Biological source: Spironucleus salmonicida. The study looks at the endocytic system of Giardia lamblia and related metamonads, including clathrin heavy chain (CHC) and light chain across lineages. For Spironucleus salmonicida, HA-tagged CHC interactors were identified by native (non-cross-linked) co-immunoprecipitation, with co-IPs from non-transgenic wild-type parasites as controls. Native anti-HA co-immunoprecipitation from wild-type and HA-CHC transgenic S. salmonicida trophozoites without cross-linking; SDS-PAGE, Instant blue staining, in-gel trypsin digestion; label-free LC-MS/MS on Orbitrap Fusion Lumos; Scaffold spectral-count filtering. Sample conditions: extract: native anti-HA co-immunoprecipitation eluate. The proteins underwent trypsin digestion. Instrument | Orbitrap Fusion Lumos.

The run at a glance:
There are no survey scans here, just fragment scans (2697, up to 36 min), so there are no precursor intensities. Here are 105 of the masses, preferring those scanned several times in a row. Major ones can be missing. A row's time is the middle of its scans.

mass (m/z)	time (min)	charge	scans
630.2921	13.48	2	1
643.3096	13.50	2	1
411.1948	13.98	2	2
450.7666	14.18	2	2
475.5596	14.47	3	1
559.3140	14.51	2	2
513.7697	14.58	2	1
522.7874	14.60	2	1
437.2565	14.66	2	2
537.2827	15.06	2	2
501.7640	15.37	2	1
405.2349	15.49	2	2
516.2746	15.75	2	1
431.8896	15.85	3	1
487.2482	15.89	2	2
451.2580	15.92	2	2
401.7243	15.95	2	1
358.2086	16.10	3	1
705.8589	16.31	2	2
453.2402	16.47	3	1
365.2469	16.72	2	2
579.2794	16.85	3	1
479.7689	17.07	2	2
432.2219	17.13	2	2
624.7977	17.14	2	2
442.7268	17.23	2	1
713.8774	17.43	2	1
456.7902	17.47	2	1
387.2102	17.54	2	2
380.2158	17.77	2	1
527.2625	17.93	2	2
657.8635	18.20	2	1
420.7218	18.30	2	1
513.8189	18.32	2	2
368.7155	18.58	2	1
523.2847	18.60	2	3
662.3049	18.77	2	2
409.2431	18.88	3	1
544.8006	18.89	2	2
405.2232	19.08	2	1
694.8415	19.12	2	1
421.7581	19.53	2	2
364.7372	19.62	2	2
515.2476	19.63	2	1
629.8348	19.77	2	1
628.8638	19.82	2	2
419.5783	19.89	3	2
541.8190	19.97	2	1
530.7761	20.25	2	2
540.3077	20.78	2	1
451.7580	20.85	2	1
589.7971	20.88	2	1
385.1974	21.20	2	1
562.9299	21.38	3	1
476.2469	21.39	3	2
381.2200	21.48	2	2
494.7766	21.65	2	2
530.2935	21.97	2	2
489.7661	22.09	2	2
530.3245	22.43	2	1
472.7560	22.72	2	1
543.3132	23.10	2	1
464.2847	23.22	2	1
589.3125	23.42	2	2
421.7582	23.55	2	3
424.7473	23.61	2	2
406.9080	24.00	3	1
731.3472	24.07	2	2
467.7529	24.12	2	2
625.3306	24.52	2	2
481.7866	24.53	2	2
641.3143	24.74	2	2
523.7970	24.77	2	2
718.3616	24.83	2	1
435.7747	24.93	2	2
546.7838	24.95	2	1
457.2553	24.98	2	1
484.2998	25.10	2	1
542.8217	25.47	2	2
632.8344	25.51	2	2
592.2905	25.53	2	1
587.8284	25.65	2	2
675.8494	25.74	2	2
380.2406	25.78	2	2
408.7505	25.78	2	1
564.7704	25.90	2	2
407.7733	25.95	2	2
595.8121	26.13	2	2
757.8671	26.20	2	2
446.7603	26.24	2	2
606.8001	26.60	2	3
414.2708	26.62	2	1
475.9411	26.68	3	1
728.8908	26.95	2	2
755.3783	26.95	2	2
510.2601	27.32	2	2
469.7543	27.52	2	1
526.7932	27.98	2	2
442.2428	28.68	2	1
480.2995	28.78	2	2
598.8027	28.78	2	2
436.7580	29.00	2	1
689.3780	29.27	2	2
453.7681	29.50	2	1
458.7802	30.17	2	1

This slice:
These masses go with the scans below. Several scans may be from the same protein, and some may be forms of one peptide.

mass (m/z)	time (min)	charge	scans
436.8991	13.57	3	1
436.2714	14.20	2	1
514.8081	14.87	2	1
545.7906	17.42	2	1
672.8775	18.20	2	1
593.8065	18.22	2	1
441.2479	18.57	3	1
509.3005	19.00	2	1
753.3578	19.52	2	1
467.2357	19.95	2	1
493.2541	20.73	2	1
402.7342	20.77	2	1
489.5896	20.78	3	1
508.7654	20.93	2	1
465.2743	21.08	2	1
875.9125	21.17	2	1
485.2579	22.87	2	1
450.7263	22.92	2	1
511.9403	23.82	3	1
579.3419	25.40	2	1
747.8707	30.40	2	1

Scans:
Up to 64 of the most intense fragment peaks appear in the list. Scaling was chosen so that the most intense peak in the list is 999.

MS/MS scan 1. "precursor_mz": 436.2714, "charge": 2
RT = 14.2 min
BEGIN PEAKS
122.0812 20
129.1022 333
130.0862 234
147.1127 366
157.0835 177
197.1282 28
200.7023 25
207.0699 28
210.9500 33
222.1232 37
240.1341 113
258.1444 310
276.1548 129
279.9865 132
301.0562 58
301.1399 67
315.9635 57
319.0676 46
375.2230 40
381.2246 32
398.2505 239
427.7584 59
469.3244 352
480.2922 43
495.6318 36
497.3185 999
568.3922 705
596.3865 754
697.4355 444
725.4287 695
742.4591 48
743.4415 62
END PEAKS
Match: RVAAVVEK - 0.90
Source protein: SNF2 family chromodomain helicase-DNA-binding protein (SS50377_12970, V6M1F1)
Interpreted peaks:
| m/z | ion |
|---|---|
| 147.11 | y1 |
| 276.15 | y2 |
| 375.22 | y3 |
| 398.25 | b4 |
| 497.32 | b5 |
| 596.39 | b6 |
| 725.43 | b7 |
| 129.10 | y1-H2O |
| 130.09 | y1-NH3 |
| 258.14 | y2-H2O |
| 381.22 | b4-NH3 |
| 480.29 | b5-NH3 |
| 469.32 | a5 |
| 568.39 | a6 |
| 697.44 | a7 |
| 427.76 | prec-NH3²⁺ |

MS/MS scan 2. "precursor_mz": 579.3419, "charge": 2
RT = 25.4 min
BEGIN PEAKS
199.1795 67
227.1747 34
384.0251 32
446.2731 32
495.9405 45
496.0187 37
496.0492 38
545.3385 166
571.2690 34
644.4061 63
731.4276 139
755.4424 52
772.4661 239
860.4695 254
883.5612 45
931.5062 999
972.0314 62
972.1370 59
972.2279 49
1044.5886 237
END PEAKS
Match: ILAEEQLLTK - 0.90
Source protein: Uncharacterized protein (SS50377_17737, V6LPP6)
Interpreted peaks:
| m/z | ion |
|---|---|
| 731.43 | y6 |
| 860.47 | y7 |
| 931.51 | y8 |
| 1044.59 | y9 |
| 227.17 | b2 |
| 199.18 | a2 |

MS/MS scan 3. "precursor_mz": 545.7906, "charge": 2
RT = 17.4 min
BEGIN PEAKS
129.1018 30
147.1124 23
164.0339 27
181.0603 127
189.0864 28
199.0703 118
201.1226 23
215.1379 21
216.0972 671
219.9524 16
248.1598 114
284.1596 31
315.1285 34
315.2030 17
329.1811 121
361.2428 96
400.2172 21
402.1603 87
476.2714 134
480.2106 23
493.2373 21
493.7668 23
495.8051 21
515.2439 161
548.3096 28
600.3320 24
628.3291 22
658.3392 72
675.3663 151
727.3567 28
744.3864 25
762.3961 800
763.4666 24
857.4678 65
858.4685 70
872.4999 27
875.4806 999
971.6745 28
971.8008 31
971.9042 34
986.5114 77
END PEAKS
Match: SQLSQADITK - 0.99
Source protein: Uncharacterized protein (SS50377_17737, V6LPP6)
Interpreted peaks:
| m/z | ion |
|---|---|
| 147.11 | y1 |
| 248.16 | y2 |
| 361.24 | y3 |
| 476.27 | y4 |
| 675.37 | y6 |
| 762.40 | y7 |
| 875.48 | y8 |
| 216.10 | b2 |
| 329.18 | b3 |
| 129.10 | y1-H2O |
| 658.34 | y6-NH3 |
| 744.39 | y7-H2O |
| 857.47 | y8-H2O |
| 986.51 | y9-NH3 |
| 199.07 | b2-NH3 |
| 201.12 | internal-LS |
| 215.14 | internal-IT |
| 315.13 | internal-QAD |
| 400.22 | internal-LSQA |
| 402.16 | internal-SQAD |
| 858.47 | y8-H2O isotope |

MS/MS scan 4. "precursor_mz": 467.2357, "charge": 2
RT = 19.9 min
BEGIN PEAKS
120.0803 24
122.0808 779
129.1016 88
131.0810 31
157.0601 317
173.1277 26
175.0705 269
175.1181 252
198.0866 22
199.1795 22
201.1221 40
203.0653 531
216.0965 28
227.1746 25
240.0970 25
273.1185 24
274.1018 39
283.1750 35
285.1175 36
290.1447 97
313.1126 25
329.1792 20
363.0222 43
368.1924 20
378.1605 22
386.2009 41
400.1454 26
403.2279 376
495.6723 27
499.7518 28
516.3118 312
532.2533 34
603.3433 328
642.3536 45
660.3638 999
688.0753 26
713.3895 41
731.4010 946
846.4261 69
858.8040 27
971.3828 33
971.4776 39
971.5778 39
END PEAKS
Match: SDAGSILDR - 0.99
Source protein: SNF2 family chromodomain helicase-DNA-binding protein (SS50377_12970, V6M1F1)
Interpreted peaks:
| m/z | ion |
|---|---|
| 175.12 | y1 |
| 290.14 | y2 |
| 403.23 | y3 |
| 516.31 | y4 |
| 603.34 | y5 |
| 660.36 | y6 |
| 731.40 | y7 |
| 846.43 | y8 |
| 203.07 | b2 |
| 274.10 | b3 |
| 273.12 | y2-NH3 |
| 386.20 | y3-NH3 |
| 642.35 | y6-H2O |
| 713.39 | y7-H2O |
| 313.11 | b4-H2O |
| 400.15 | b5-H2O |
| 175.07 | a2 |
| 173.13 | internal-SI-CO |
| 198.09 | internal-AGS-H2O |
| 199.18 | internal-IL-CO |
| 201.12 | internal-SI |
| 216.10 | internal-AGS |
| 227.17 | internal-IL |
| 329.18 | internal-AGSI |

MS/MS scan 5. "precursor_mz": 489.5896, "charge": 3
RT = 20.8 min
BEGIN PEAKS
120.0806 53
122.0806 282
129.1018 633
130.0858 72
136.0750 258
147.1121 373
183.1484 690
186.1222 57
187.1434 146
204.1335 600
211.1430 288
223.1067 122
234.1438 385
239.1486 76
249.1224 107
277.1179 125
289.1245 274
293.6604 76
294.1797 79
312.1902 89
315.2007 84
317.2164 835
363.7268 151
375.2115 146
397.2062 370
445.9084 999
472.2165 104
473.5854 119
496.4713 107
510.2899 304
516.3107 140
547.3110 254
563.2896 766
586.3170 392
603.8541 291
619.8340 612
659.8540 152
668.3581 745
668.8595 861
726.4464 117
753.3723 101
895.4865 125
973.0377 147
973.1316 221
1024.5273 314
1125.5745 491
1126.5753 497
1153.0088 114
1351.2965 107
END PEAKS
Match: MPLTEEQKLYSK - 0.99
Source protein: SNF2 family chromodomain helicase-DNA-binding protein (SS50377_12970, V6M1F1)
Interpreted peaks:
| m/z | ion |
|---|---|
| 147.11 | y1 |
| 234.14 | y2 |
| 397.21 | y3 |
| 510.29 | y4 |
| 895.49 | y7 |
| 1024.53 | y8 |
| 1125.57 | y9 |
| 563.29 | y9²⁺ |
| 619.83 | y10²⁺ |
| 668.36 | y11²⁺ |
| 445.91 | y11³⁺ |
| 129.10 | y1-H2O |
| 130.09 | y1-NH3 |
| 375.21 | y6-NH3²⁺ |
| 294.18 | internal-PLT-H2O |
| 312.19 | internal-PLT |
| 136.08 | Y immonium |
| 668.86 | y11²⁺ isotope |
| 1126.58 | y9 isotope |

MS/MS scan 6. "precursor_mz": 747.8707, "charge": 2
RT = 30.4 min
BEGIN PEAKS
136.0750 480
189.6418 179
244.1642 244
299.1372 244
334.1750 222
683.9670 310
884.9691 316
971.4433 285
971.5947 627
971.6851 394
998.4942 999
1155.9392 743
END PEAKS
Match: GIYYMSPYYLPK - 0.90
Source protein: Uncharacterized protein (SS50377_17737, V6LPP6)
Interpreted peaks:
| m/z | ion |
|---|---|
| 244.16 | y2 |
| 998.49 | y8 |
| 334.18 | b3 |
| 136.08 | Y immonium |

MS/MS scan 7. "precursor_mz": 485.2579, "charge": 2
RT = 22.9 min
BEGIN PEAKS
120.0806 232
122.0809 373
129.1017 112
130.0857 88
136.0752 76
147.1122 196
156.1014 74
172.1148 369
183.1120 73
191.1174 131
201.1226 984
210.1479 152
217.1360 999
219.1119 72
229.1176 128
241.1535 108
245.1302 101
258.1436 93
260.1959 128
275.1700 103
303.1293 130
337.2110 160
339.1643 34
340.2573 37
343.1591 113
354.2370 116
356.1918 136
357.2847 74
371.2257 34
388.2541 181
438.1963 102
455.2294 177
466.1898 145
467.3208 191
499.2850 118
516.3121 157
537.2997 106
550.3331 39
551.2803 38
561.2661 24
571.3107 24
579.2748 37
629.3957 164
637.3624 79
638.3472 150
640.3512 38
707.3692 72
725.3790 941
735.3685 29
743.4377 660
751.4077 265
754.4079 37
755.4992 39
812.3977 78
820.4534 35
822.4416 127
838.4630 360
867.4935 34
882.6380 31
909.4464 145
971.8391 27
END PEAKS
Match: MLSTNYLK - 0.99
Source protein: SNF2 family chromodomain helicase-DNA-binding protein (SS50377_12970, V6M1F1)
Interpreted peaks:
| m/z | ion |
|---|---|
| 147.11 | y1 |
| 260.20 | y2 |
| 537.30 | y4 |
| 638.35 | y5 |
| 725.38 | y6 |
| 838.46 | y7 |
| 245.13 | b2 |
| 129.10 | y1-H2O |
| 130.09 | y1-NH3 |
| 707.37 | y6-H2O |
| 820.45 | y7-H2O |
| 217.14 | a2 |
| 303.13 | internal-STN |
| 466.19 | internal-STNY |
| 136.08 | Y immonium |

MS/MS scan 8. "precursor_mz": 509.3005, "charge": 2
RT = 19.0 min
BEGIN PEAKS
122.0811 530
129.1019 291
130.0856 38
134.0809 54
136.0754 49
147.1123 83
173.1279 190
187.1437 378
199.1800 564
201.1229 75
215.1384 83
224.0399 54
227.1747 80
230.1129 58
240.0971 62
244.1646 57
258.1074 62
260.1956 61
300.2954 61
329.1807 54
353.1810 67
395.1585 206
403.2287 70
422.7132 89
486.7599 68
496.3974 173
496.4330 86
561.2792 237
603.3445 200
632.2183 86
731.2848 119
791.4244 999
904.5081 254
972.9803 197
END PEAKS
Match: ILSTSLQQK - 0.85
Source protein: Uncharacterized protein (SS50377_17737, V6LPP6)
Interpreted peaks:
| m/z | ion |
|---|---|
| 147.11 | y1 |
| 403.23 | y3 |
| 603.34 | y5 |
| 791.42 | y7 |
| 904.51 | y8 |
| 227.17 | b2 |
| 129.10 | y1-H2O |
| 130.09 | y1-NH3 |
| 199.18 | a2 |
| 329.18 | internal-SLQ |

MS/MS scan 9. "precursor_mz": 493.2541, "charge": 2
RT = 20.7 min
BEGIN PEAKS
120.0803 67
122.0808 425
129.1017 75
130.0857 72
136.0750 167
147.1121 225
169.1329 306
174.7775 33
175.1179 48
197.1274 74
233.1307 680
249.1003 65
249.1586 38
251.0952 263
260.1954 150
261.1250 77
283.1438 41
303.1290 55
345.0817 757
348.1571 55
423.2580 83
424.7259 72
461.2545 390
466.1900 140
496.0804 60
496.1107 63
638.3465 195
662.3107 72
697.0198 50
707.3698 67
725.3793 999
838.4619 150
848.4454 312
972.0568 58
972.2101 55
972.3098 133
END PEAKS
Relative to scan 7, the neutral mass is about 15.99 Da heavier. Recurring here: scan 7's y1, y2, y5, y6 and y7. Shifted by that mass: scan 7's b2 to 261.13.
Match: M(+15.99)LSTNYLK - 0.99
Source protein: SNF2 family chromodomain helicase-DNA-binding protein (SS50377_12970, V6M1F1)
Interpreted peaks:
| m/z | ion |
|---|---|
| 147.11 | y1 |
| 260.20 | y2 |
| 423.26 | y3 |
| 638.35 | y5 |
| 725.38 | y6 |
| 838.46 | y7 |
| 261.13 | b2 |
| 348.16 | b3 |
| 129.10 | y1-H2O |
| 130.09 | y1-NH3 |
| 707.37 | y6-H2O |
| 197.13 | b2-CH4SO |
| 662.31 | b6-CH4SO |
| 233.13 | a2 |
| 461.25 | prec-CH4SO²⁺ |
| 303.13 | internal-STN |
| 466.19 | internal-STNY |
| 136.08 | Y immonium |

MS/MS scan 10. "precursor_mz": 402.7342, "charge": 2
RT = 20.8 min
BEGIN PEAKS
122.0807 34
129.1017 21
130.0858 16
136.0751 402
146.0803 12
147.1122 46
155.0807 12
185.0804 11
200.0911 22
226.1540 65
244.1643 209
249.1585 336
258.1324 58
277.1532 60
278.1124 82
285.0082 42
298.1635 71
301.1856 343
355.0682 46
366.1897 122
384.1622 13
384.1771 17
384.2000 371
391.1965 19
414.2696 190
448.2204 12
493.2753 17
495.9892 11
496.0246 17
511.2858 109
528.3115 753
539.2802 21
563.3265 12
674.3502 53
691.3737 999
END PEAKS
Match: LYNLGPK - 0.99
Source protein: Uncharacterized protein (SS50377_17737, V6LPP6)
Interpreted peaks:
| m/z | ion |
|---|---|
| 147.11 | y1 |
| 244.16 | y2 |
| 301.19 | y3 |
| 414.27 | y4 |
| 528.31 | y5 |
| 691.37 | y6 |
| 277.15 | b2 |
| 391.20 | b3 |
| 129.10 | y1-H2O |
| 130.09 | y1-NH3 |
| 226.15 | y2-H2O |
| 511.29 | y5-NH3 |
| 674.35 | y6-NH3 |
| 249.16 | a2 |
| 155.08 | internal-GP |
| 278.11 | internal-YN |
| 448.22 | internal-YNLG |
| 136.08 | Y immonium |

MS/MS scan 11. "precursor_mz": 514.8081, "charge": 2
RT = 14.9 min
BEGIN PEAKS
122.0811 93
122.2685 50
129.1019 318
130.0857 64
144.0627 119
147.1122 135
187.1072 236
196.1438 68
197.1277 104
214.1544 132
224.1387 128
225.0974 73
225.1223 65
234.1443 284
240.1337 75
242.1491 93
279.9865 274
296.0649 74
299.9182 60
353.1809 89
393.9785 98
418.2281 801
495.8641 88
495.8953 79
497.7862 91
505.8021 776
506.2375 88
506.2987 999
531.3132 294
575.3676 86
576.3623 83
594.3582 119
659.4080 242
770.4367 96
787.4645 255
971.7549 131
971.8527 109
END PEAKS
Match: QLQKLPSSK - 0.99
Source protein: SNF2 family chromodomain helicase-DNA-binding protein (SS50377_12970, V6M1F1)
Interpreted peaks:
| m/z | ion |
|---|---|
| 147.11 | y1 |
| 234.14 | y2 |
| 418.23 | y4 |
| 531.31 | y5 |
| 659.41 | y6 |
| 787.46 | y7 |
| 242.15 | b2 |
| 129.10 | y1-H2O |
| 130.09 | y1-NH3 |
| 770.44 | y7-NH3 |
| 224.14 | b2-H2O |
| 225.12 | b2-NH3 |
| 353.18 | b3-NH3 |
| 594.36 | b5-NH3 |
| 214.15 | a2 |
| 505.80 | prec-H2O²⁺ |
| 506.30 | prec-NH3²⁺ |

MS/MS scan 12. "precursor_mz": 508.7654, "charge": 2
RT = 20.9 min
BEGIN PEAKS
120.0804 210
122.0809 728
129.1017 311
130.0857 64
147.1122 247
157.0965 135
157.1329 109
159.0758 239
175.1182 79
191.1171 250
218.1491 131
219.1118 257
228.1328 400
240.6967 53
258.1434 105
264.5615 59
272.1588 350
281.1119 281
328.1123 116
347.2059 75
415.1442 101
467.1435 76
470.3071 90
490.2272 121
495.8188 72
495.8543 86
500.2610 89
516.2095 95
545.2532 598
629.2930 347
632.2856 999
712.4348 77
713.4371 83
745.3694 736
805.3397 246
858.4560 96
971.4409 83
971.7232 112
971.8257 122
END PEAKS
Match: TGLLSPDDAK - 0.99
Source protein: Uncharacterized protein (SS50377_17737, V6LPP6)
Interpreted peaks:
| m/z | ion |
|---|---|
| 147.11 | y1 |
| 218.15 | y2 |
| 545.25 | y5 |
| 632.29 | y6 |
| 745.37 | y7 |
| 858.46 | y8 |
| 159.08 | b2 |
| 272.16 | b3 |
| 129.10 | y1-H2O |
| 130.09 | y1-NH3 |
| 328.11 | internal-PDD |
| 415.14 | internal-SPDD |

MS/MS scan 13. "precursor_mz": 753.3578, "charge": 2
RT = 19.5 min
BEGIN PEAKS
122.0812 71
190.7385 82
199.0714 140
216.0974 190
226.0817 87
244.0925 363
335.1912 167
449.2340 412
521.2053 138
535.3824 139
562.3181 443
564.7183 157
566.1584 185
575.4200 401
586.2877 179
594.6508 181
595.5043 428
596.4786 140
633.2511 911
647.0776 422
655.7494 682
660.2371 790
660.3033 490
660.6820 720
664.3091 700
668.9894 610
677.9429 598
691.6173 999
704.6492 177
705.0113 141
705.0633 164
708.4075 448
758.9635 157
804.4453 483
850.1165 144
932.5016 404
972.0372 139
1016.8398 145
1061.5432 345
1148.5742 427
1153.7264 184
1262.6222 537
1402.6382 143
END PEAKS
Match: NENSEQELINSTK - 0.99
Source protein: SNF2 family chromodomain helicase-DNA-binding protein (SS50377_12970, V6M1F1)
Interpreted peaks:
| m/z | ion |
|---|---|
| 335.19 | y3 |
| 449.23 | y4 |
| 562.32 | y5 |
| 804.45 | y7 |
| 932.50 | y8 |
| 1061.54 | y9 |
| 1148.57 | y10 |
| 1262.62 | y11 |
| 244.09 | b2 |
| 226.08 | b2-H2O |
| 216.10 | a2 |

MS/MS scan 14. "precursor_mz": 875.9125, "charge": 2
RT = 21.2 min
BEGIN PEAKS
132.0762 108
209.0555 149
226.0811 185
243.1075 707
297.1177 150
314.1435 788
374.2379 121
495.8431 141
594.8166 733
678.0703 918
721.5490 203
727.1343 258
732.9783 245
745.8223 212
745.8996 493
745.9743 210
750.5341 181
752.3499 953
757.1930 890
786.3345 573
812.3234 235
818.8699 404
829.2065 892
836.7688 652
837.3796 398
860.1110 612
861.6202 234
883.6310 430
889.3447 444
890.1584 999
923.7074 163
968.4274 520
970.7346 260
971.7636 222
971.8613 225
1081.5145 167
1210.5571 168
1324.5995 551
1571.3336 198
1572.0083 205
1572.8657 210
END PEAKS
Match: NQAINEIDNDSYVQK - 0.99
Source protein: SNF2 family chromodomain helicase-DNA-binding protein (SS50377_12970, V6M1F1)
Interpreted peaks:
| m/z | ion |
|---|---|
| 374.24 | y3 |
| 968.43 | y8 |
| 1081.51 | y9 |
| 1210.56 | y10 |
| 1324.60 | y11 |
| 243.11 | b2 |
| 314.14 | b3 |
| 226.08 | b2-NH3 |
| 297.12 | b3-NH3 |

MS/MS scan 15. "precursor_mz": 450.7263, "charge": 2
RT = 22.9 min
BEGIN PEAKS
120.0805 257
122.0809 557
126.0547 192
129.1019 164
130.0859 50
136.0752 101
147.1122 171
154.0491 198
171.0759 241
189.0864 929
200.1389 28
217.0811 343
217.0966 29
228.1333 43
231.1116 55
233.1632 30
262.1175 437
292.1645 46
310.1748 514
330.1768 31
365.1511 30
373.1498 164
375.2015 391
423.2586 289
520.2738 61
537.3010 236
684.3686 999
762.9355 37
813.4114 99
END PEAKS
Match: SEFNLYK - 0.99
Source protein: Uncharacterized protein (SS50377_17737, V6LPP6)
Interpreted peaks:
| m/z | ion |
|---|---|
| 147.11 | y1 |
| 310.17 | y2 |
| 423.26 | y3 |
| 537.30 | y4 |
| 684.37 | y5 |
| 813.41 | y6 |
| 217.08 | b2 |
| 129.10 | y1-H2O |
| 130.09 | y1-NH3 |
| 292.16 | y2-H2O |
| 520.27 | y4-NH3 |
| 189.09 | a2 |
| 200.14 | internal-NL-CO |
| 228.13 | internal-NL |
| 262.12 | internal-FN |
| 375.20 | internal-FNL |
| 120.08 | F immonium |
| 136.08 | Y immonium |

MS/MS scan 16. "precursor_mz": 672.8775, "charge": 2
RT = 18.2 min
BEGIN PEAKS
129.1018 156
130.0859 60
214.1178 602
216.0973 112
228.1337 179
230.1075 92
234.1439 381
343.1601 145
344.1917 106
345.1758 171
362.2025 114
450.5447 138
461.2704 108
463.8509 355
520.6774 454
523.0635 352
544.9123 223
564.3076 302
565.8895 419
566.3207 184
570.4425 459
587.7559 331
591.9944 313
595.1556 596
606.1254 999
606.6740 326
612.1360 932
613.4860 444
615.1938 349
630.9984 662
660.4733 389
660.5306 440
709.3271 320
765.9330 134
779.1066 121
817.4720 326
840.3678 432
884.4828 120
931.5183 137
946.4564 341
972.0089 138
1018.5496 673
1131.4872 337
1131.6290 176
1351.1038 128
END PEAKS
Match: VNLSNDKLVQSK - 0.99
Source protein: Uncharacterized protein (SS50377_17737, V6LPP6)
Interpreted peaks:
| m/z | ion |
|---|---|
| 234.14 | y2 |
| 362.20 | y3 |
| 461.27 | y4 |
| 817.47 | y7 |
| 931.52 | y8 |
| 1018.55 | y9 |
| 1131.63 | y10 |
| 566.32 | y10²⁺ |
| 214.12 | b2 |
| 884.48 | b8 |
| 129.10 | y1-H2O |
| 130.09 | y1-NH3 |
| 344.19 | y3-H2O |
| 345.18 | y3-NH3 |

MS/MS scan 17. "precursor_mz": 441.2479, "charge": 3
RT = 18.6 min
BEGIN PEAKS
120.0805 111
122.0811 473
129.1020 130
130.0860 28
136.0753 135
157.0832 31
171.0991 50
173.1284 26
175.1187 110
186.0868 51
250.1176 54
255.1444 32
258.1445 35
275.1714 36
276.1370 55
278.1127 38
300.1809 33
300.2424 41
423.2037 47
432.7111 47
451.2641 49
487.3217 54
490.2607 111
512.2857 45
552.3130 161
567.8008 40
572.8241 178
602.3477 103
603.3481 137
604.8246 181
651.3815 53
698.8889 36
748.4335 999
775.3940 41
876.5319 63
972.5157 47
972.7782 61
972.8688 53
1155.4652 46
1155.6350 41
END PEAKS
Match: IGQM(+15.99)KPVTIYR - 0.99
Source protein: SNF2 family chromodomain helicase-DNA-binding protein (SS50377_12970, V6M1F1)
Interpreted peaks:
| m/z | ion |
|---|---|
| 175.12 | y1 |
| 451.26 | y3 |
| 552.31 | y4 |
| 651.38 | y5 |
| 748.43 | y6 |
| 876.53 | y7 |
| 512.29 | y8²⁺ |
| 604.82 | y10²⁺ |
| 567.80 | y9-NH3²⁺ |
| 572.82 | y10-CH4SO²⁺ |
| 186.09 | internal-GQ |
| 276.14 | internal-M(+15.99)K |
| 136.08 | Y immonium |

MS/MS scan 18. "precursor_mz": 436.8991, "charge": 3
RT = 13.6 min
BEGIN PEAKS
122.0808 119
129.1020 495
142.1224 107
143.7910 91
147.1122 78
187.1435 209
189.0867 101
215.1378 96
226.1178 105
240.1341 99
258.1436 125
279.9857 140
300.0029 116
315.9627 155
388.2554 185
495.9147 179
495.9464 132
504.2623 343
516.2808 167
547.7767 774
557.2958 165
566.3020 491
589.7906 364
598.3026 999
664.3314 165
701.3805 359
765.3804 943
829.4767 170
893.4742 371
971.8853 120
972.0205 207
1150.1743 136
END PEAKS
Match: ITSNKTEM(+15.99)LQK - 0.99
Source protein: Uncharacterized protein (SS50377_17737, V6LPP6)
Interpreted peaks:
| m/z | ion |
|---|---|
| 147.11 | y1 |
| 388.26 | y3 |
| 664.33 | y5 |
| 765.38 | y6 |
| 893.47 | y7 |
| 504.26 | y8²⁺ |
| 547.78 | y9²⁺ |
| 598.30 | y10²⁺ |
| 215.14 | b2 |
| 129.10 | y1-H2O |
| 258.14 | y2-NH3 |
| 701.38 | y6-CH4SO |
| 829.48 | y7-CH4SO |
| 566.30 | y10-CH4SO²⁺ |
| 589.79 | y10-NH3²⁺ |
| 187.14 | a2 |
| 189.09 | internal-TS |

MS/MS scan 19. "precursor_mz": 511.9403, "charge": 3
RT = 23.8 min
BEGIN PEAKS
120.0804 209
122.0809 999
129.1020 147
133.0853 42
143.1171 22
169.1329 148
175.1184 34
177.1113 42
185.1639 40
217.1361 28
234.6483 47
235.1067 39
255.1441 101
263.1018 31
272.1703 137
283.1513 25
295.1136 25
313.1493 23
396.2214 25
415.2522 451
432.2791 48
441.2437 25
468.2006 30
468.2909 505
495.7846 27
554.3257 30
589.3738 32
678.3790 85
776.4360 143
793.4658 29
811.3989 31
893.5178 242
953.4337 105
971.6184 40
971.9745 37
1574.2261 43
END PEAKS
Match: FDSYKPSGALPVPR - 0.90
Source protein: SNF2 family chromodomain helicase-DNA-binding protein (SS50377_12970, V6M1F1)
Interpreted peaks:
| m/z | ion |
|---|---|
| 175.12 | y1 |
| 272.17 | y2 |
| 468.29 | y4 |
| 234.65 | y4²⁺ |
| 893.52 | y9 |
| 263.10 | b2 |
| 953.43 | b9 |
| 255.14 | y2-NH3 |
| 235.11 | a2 |
| 313.15 | internal-PSGA |
| 120.08 | F immonium |

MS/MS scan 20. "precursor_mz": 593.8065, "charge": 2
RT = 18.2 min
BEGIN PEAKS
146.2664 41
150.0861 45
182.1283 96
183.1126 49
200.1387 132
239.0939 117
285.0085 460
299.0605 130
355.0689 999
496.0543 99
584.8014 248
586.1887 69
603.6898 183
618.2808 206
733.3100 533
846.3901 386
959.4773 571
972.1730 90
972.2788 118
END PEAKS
Match: QVIIDQGEER - 0.90
Source protein: SNF2 family chromodomain helicase-DNA-binding protein (SS50377_12970, V6M1F1)
Interpreted peaks:
| m/z | ion |
|---|---|
| 618.28 | y5 |
| 733.31 | y6 |
| 846.39 | y7 |
| 959.48 | y8 |
| 200.14 | a2 |
| 584.80 | prec-H2O²⁺ |

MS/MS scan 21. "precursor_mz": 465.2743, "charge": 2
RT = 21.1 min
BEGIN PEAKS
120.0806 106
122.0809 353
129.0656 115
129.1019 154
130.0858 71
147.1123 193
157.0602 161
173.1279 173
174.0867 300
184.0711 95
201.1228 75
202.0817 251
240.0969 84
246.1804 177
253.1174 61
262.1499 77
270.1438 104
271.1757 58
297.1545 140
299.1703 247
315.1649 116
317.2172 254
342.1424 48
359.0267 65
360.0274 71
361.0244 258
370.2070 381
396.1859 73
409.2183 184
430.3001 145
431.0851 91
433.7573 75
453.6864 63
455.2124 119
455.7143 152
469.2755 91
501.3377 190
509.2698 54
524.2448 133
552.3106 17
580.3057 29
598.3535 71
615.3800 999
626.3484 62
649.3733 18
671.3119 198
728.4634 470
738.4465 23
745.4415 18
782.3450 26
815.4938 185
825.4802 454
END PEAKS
Match: NSINALAVK - 0.99
Source protein: Uncharacterized protein (SS50377_17737, V6LPP6)
Interpreted peaks:
| m/z | ion |
|---|---|
| 147.11 | y1 |
| 246.18 | y2 |
| 317.22 | y3 |
| 430.30 | y4 |
| 501.34 | y5 |
| 615.38 | y6 |
| 728.46 | y7 |
| 815.49 | y8 |
| 202.08 | b2 |
| 315.16 | b3 |
| 129.10 | y1-H2O |
| 130.09 | y1-NH3 |
| 598.35 | y6-NH3 |
| 184.07 | b2-H2O |
| 297.15 | b3-H2O |
| 174.09 | a2 |
| 173.13 | internal-SI-CO |
| 201.12 | internal-SI |
| 299.17 | internal-INA |
| 370.21 | internal-NALA |

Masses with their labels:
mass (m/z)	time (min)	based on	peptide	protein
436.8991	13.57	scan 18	ITSNKTEM(+15.99)LQK	Uncharacterized protein (V6LPP6)
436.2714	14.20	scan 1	RVAAVVEK	SNF2 family chromodomain helicase-DNA-binding protein (V6M1F1)
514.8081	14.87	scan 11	QLQKLPSSK	SNF2 family chromodomain helicase-DNA-binding protein (V6M1F1)
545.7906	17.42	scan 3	SQLSQADITK	Uncharacterized protein (V6LPP6)
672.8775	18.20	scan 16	VNLSNDKLVQSK	Uncharacterized protein (V6LPP6)
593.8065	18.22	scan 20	QVIIDQGEER	SNF2 family chromodomain helicase-DNA-binding protein (V6M1F1)
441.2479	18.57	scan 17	IGQM(+15.99)KPVTIYR	SNF2 family chromodomain helicase-DNA-binding protein (V6M1F1)
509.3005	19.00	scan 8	ILSTSLQQK	Uncharacterized protein (V6LPP6)
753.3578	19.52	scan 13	NENSEQELINSTK	SNF2 family chromodomain helicase-DNA-binding protein (V6M1F1)
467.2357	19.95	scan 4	SDAGSILDR	SNF2 family chromodomain helicase-DNA-binding protein (V6M1F1)
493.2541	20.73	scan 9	M(+15.99)LSTNYLK	SNF2 family chromodomain helicase-DNA-binding protein (V6M1F1)
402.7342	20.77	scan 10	LYNLGPK	Uncharacterized protein (V6LPP6)
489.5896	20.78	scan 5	MPLTEEQKLYSK	SNF2 family chromodomain helicase-DNA-binding protein (V6M1F1)
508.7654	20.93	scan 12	TGLLSPDDAK	Uncharacterized protein (V6LPP6)
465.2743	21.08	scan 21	NSINALAVK	Uncharacterized protein (V6LPP6)
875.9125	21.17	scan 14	NQAINEIDNDSYVQK	SNF2 family chromodomain helicase-DNA-binding protein (V6M1F1)
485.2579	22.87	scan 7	MLSTNYLK	SNF2 family chromodomain helicase-DNA-binding protein (V6M1F1)
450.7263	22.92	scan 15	SEFNLYK	Uncharacterized protein (V6LPP6)
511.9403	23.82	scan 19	FDSYKPSGALPVPR	SNF2 family chromodomain helicase-DNA-binding protein (V6M1F1)
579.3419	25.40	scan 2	ILAEEQLLTK	Uncharacterized protein (V6LPP6)
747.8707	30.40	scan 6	GIYYMSPYYLPK	Uncharacterized protein (V6LPP6)

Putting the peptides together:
- Scans 1, 4, 5, 7, 9, 11, 13, 14, 17, 19 and 20: 10 peptides of SNF2 family chromodomain helicase-DNA-binding protein (SS50377_12970, V6M1F1). These scans cover residues 482-504, 587-596, 733-740, 979-991, 1054-1061, 1073-1084, 1249-1259, 1543-1551 and 1712-1726 of its 1811 residues.
- Scans 2, 3, 6, 8, 10, 12, 15, 16, 18 and 21: 10 peptides of Uncharacterized protein (SS50377_17737, V6LPP6). These scans cover residues 71-77, 121-130, 237-248, 498-506, 621-631, 759-777, 868-874, 997-1006 and 1203-1214 of its 1556 residues.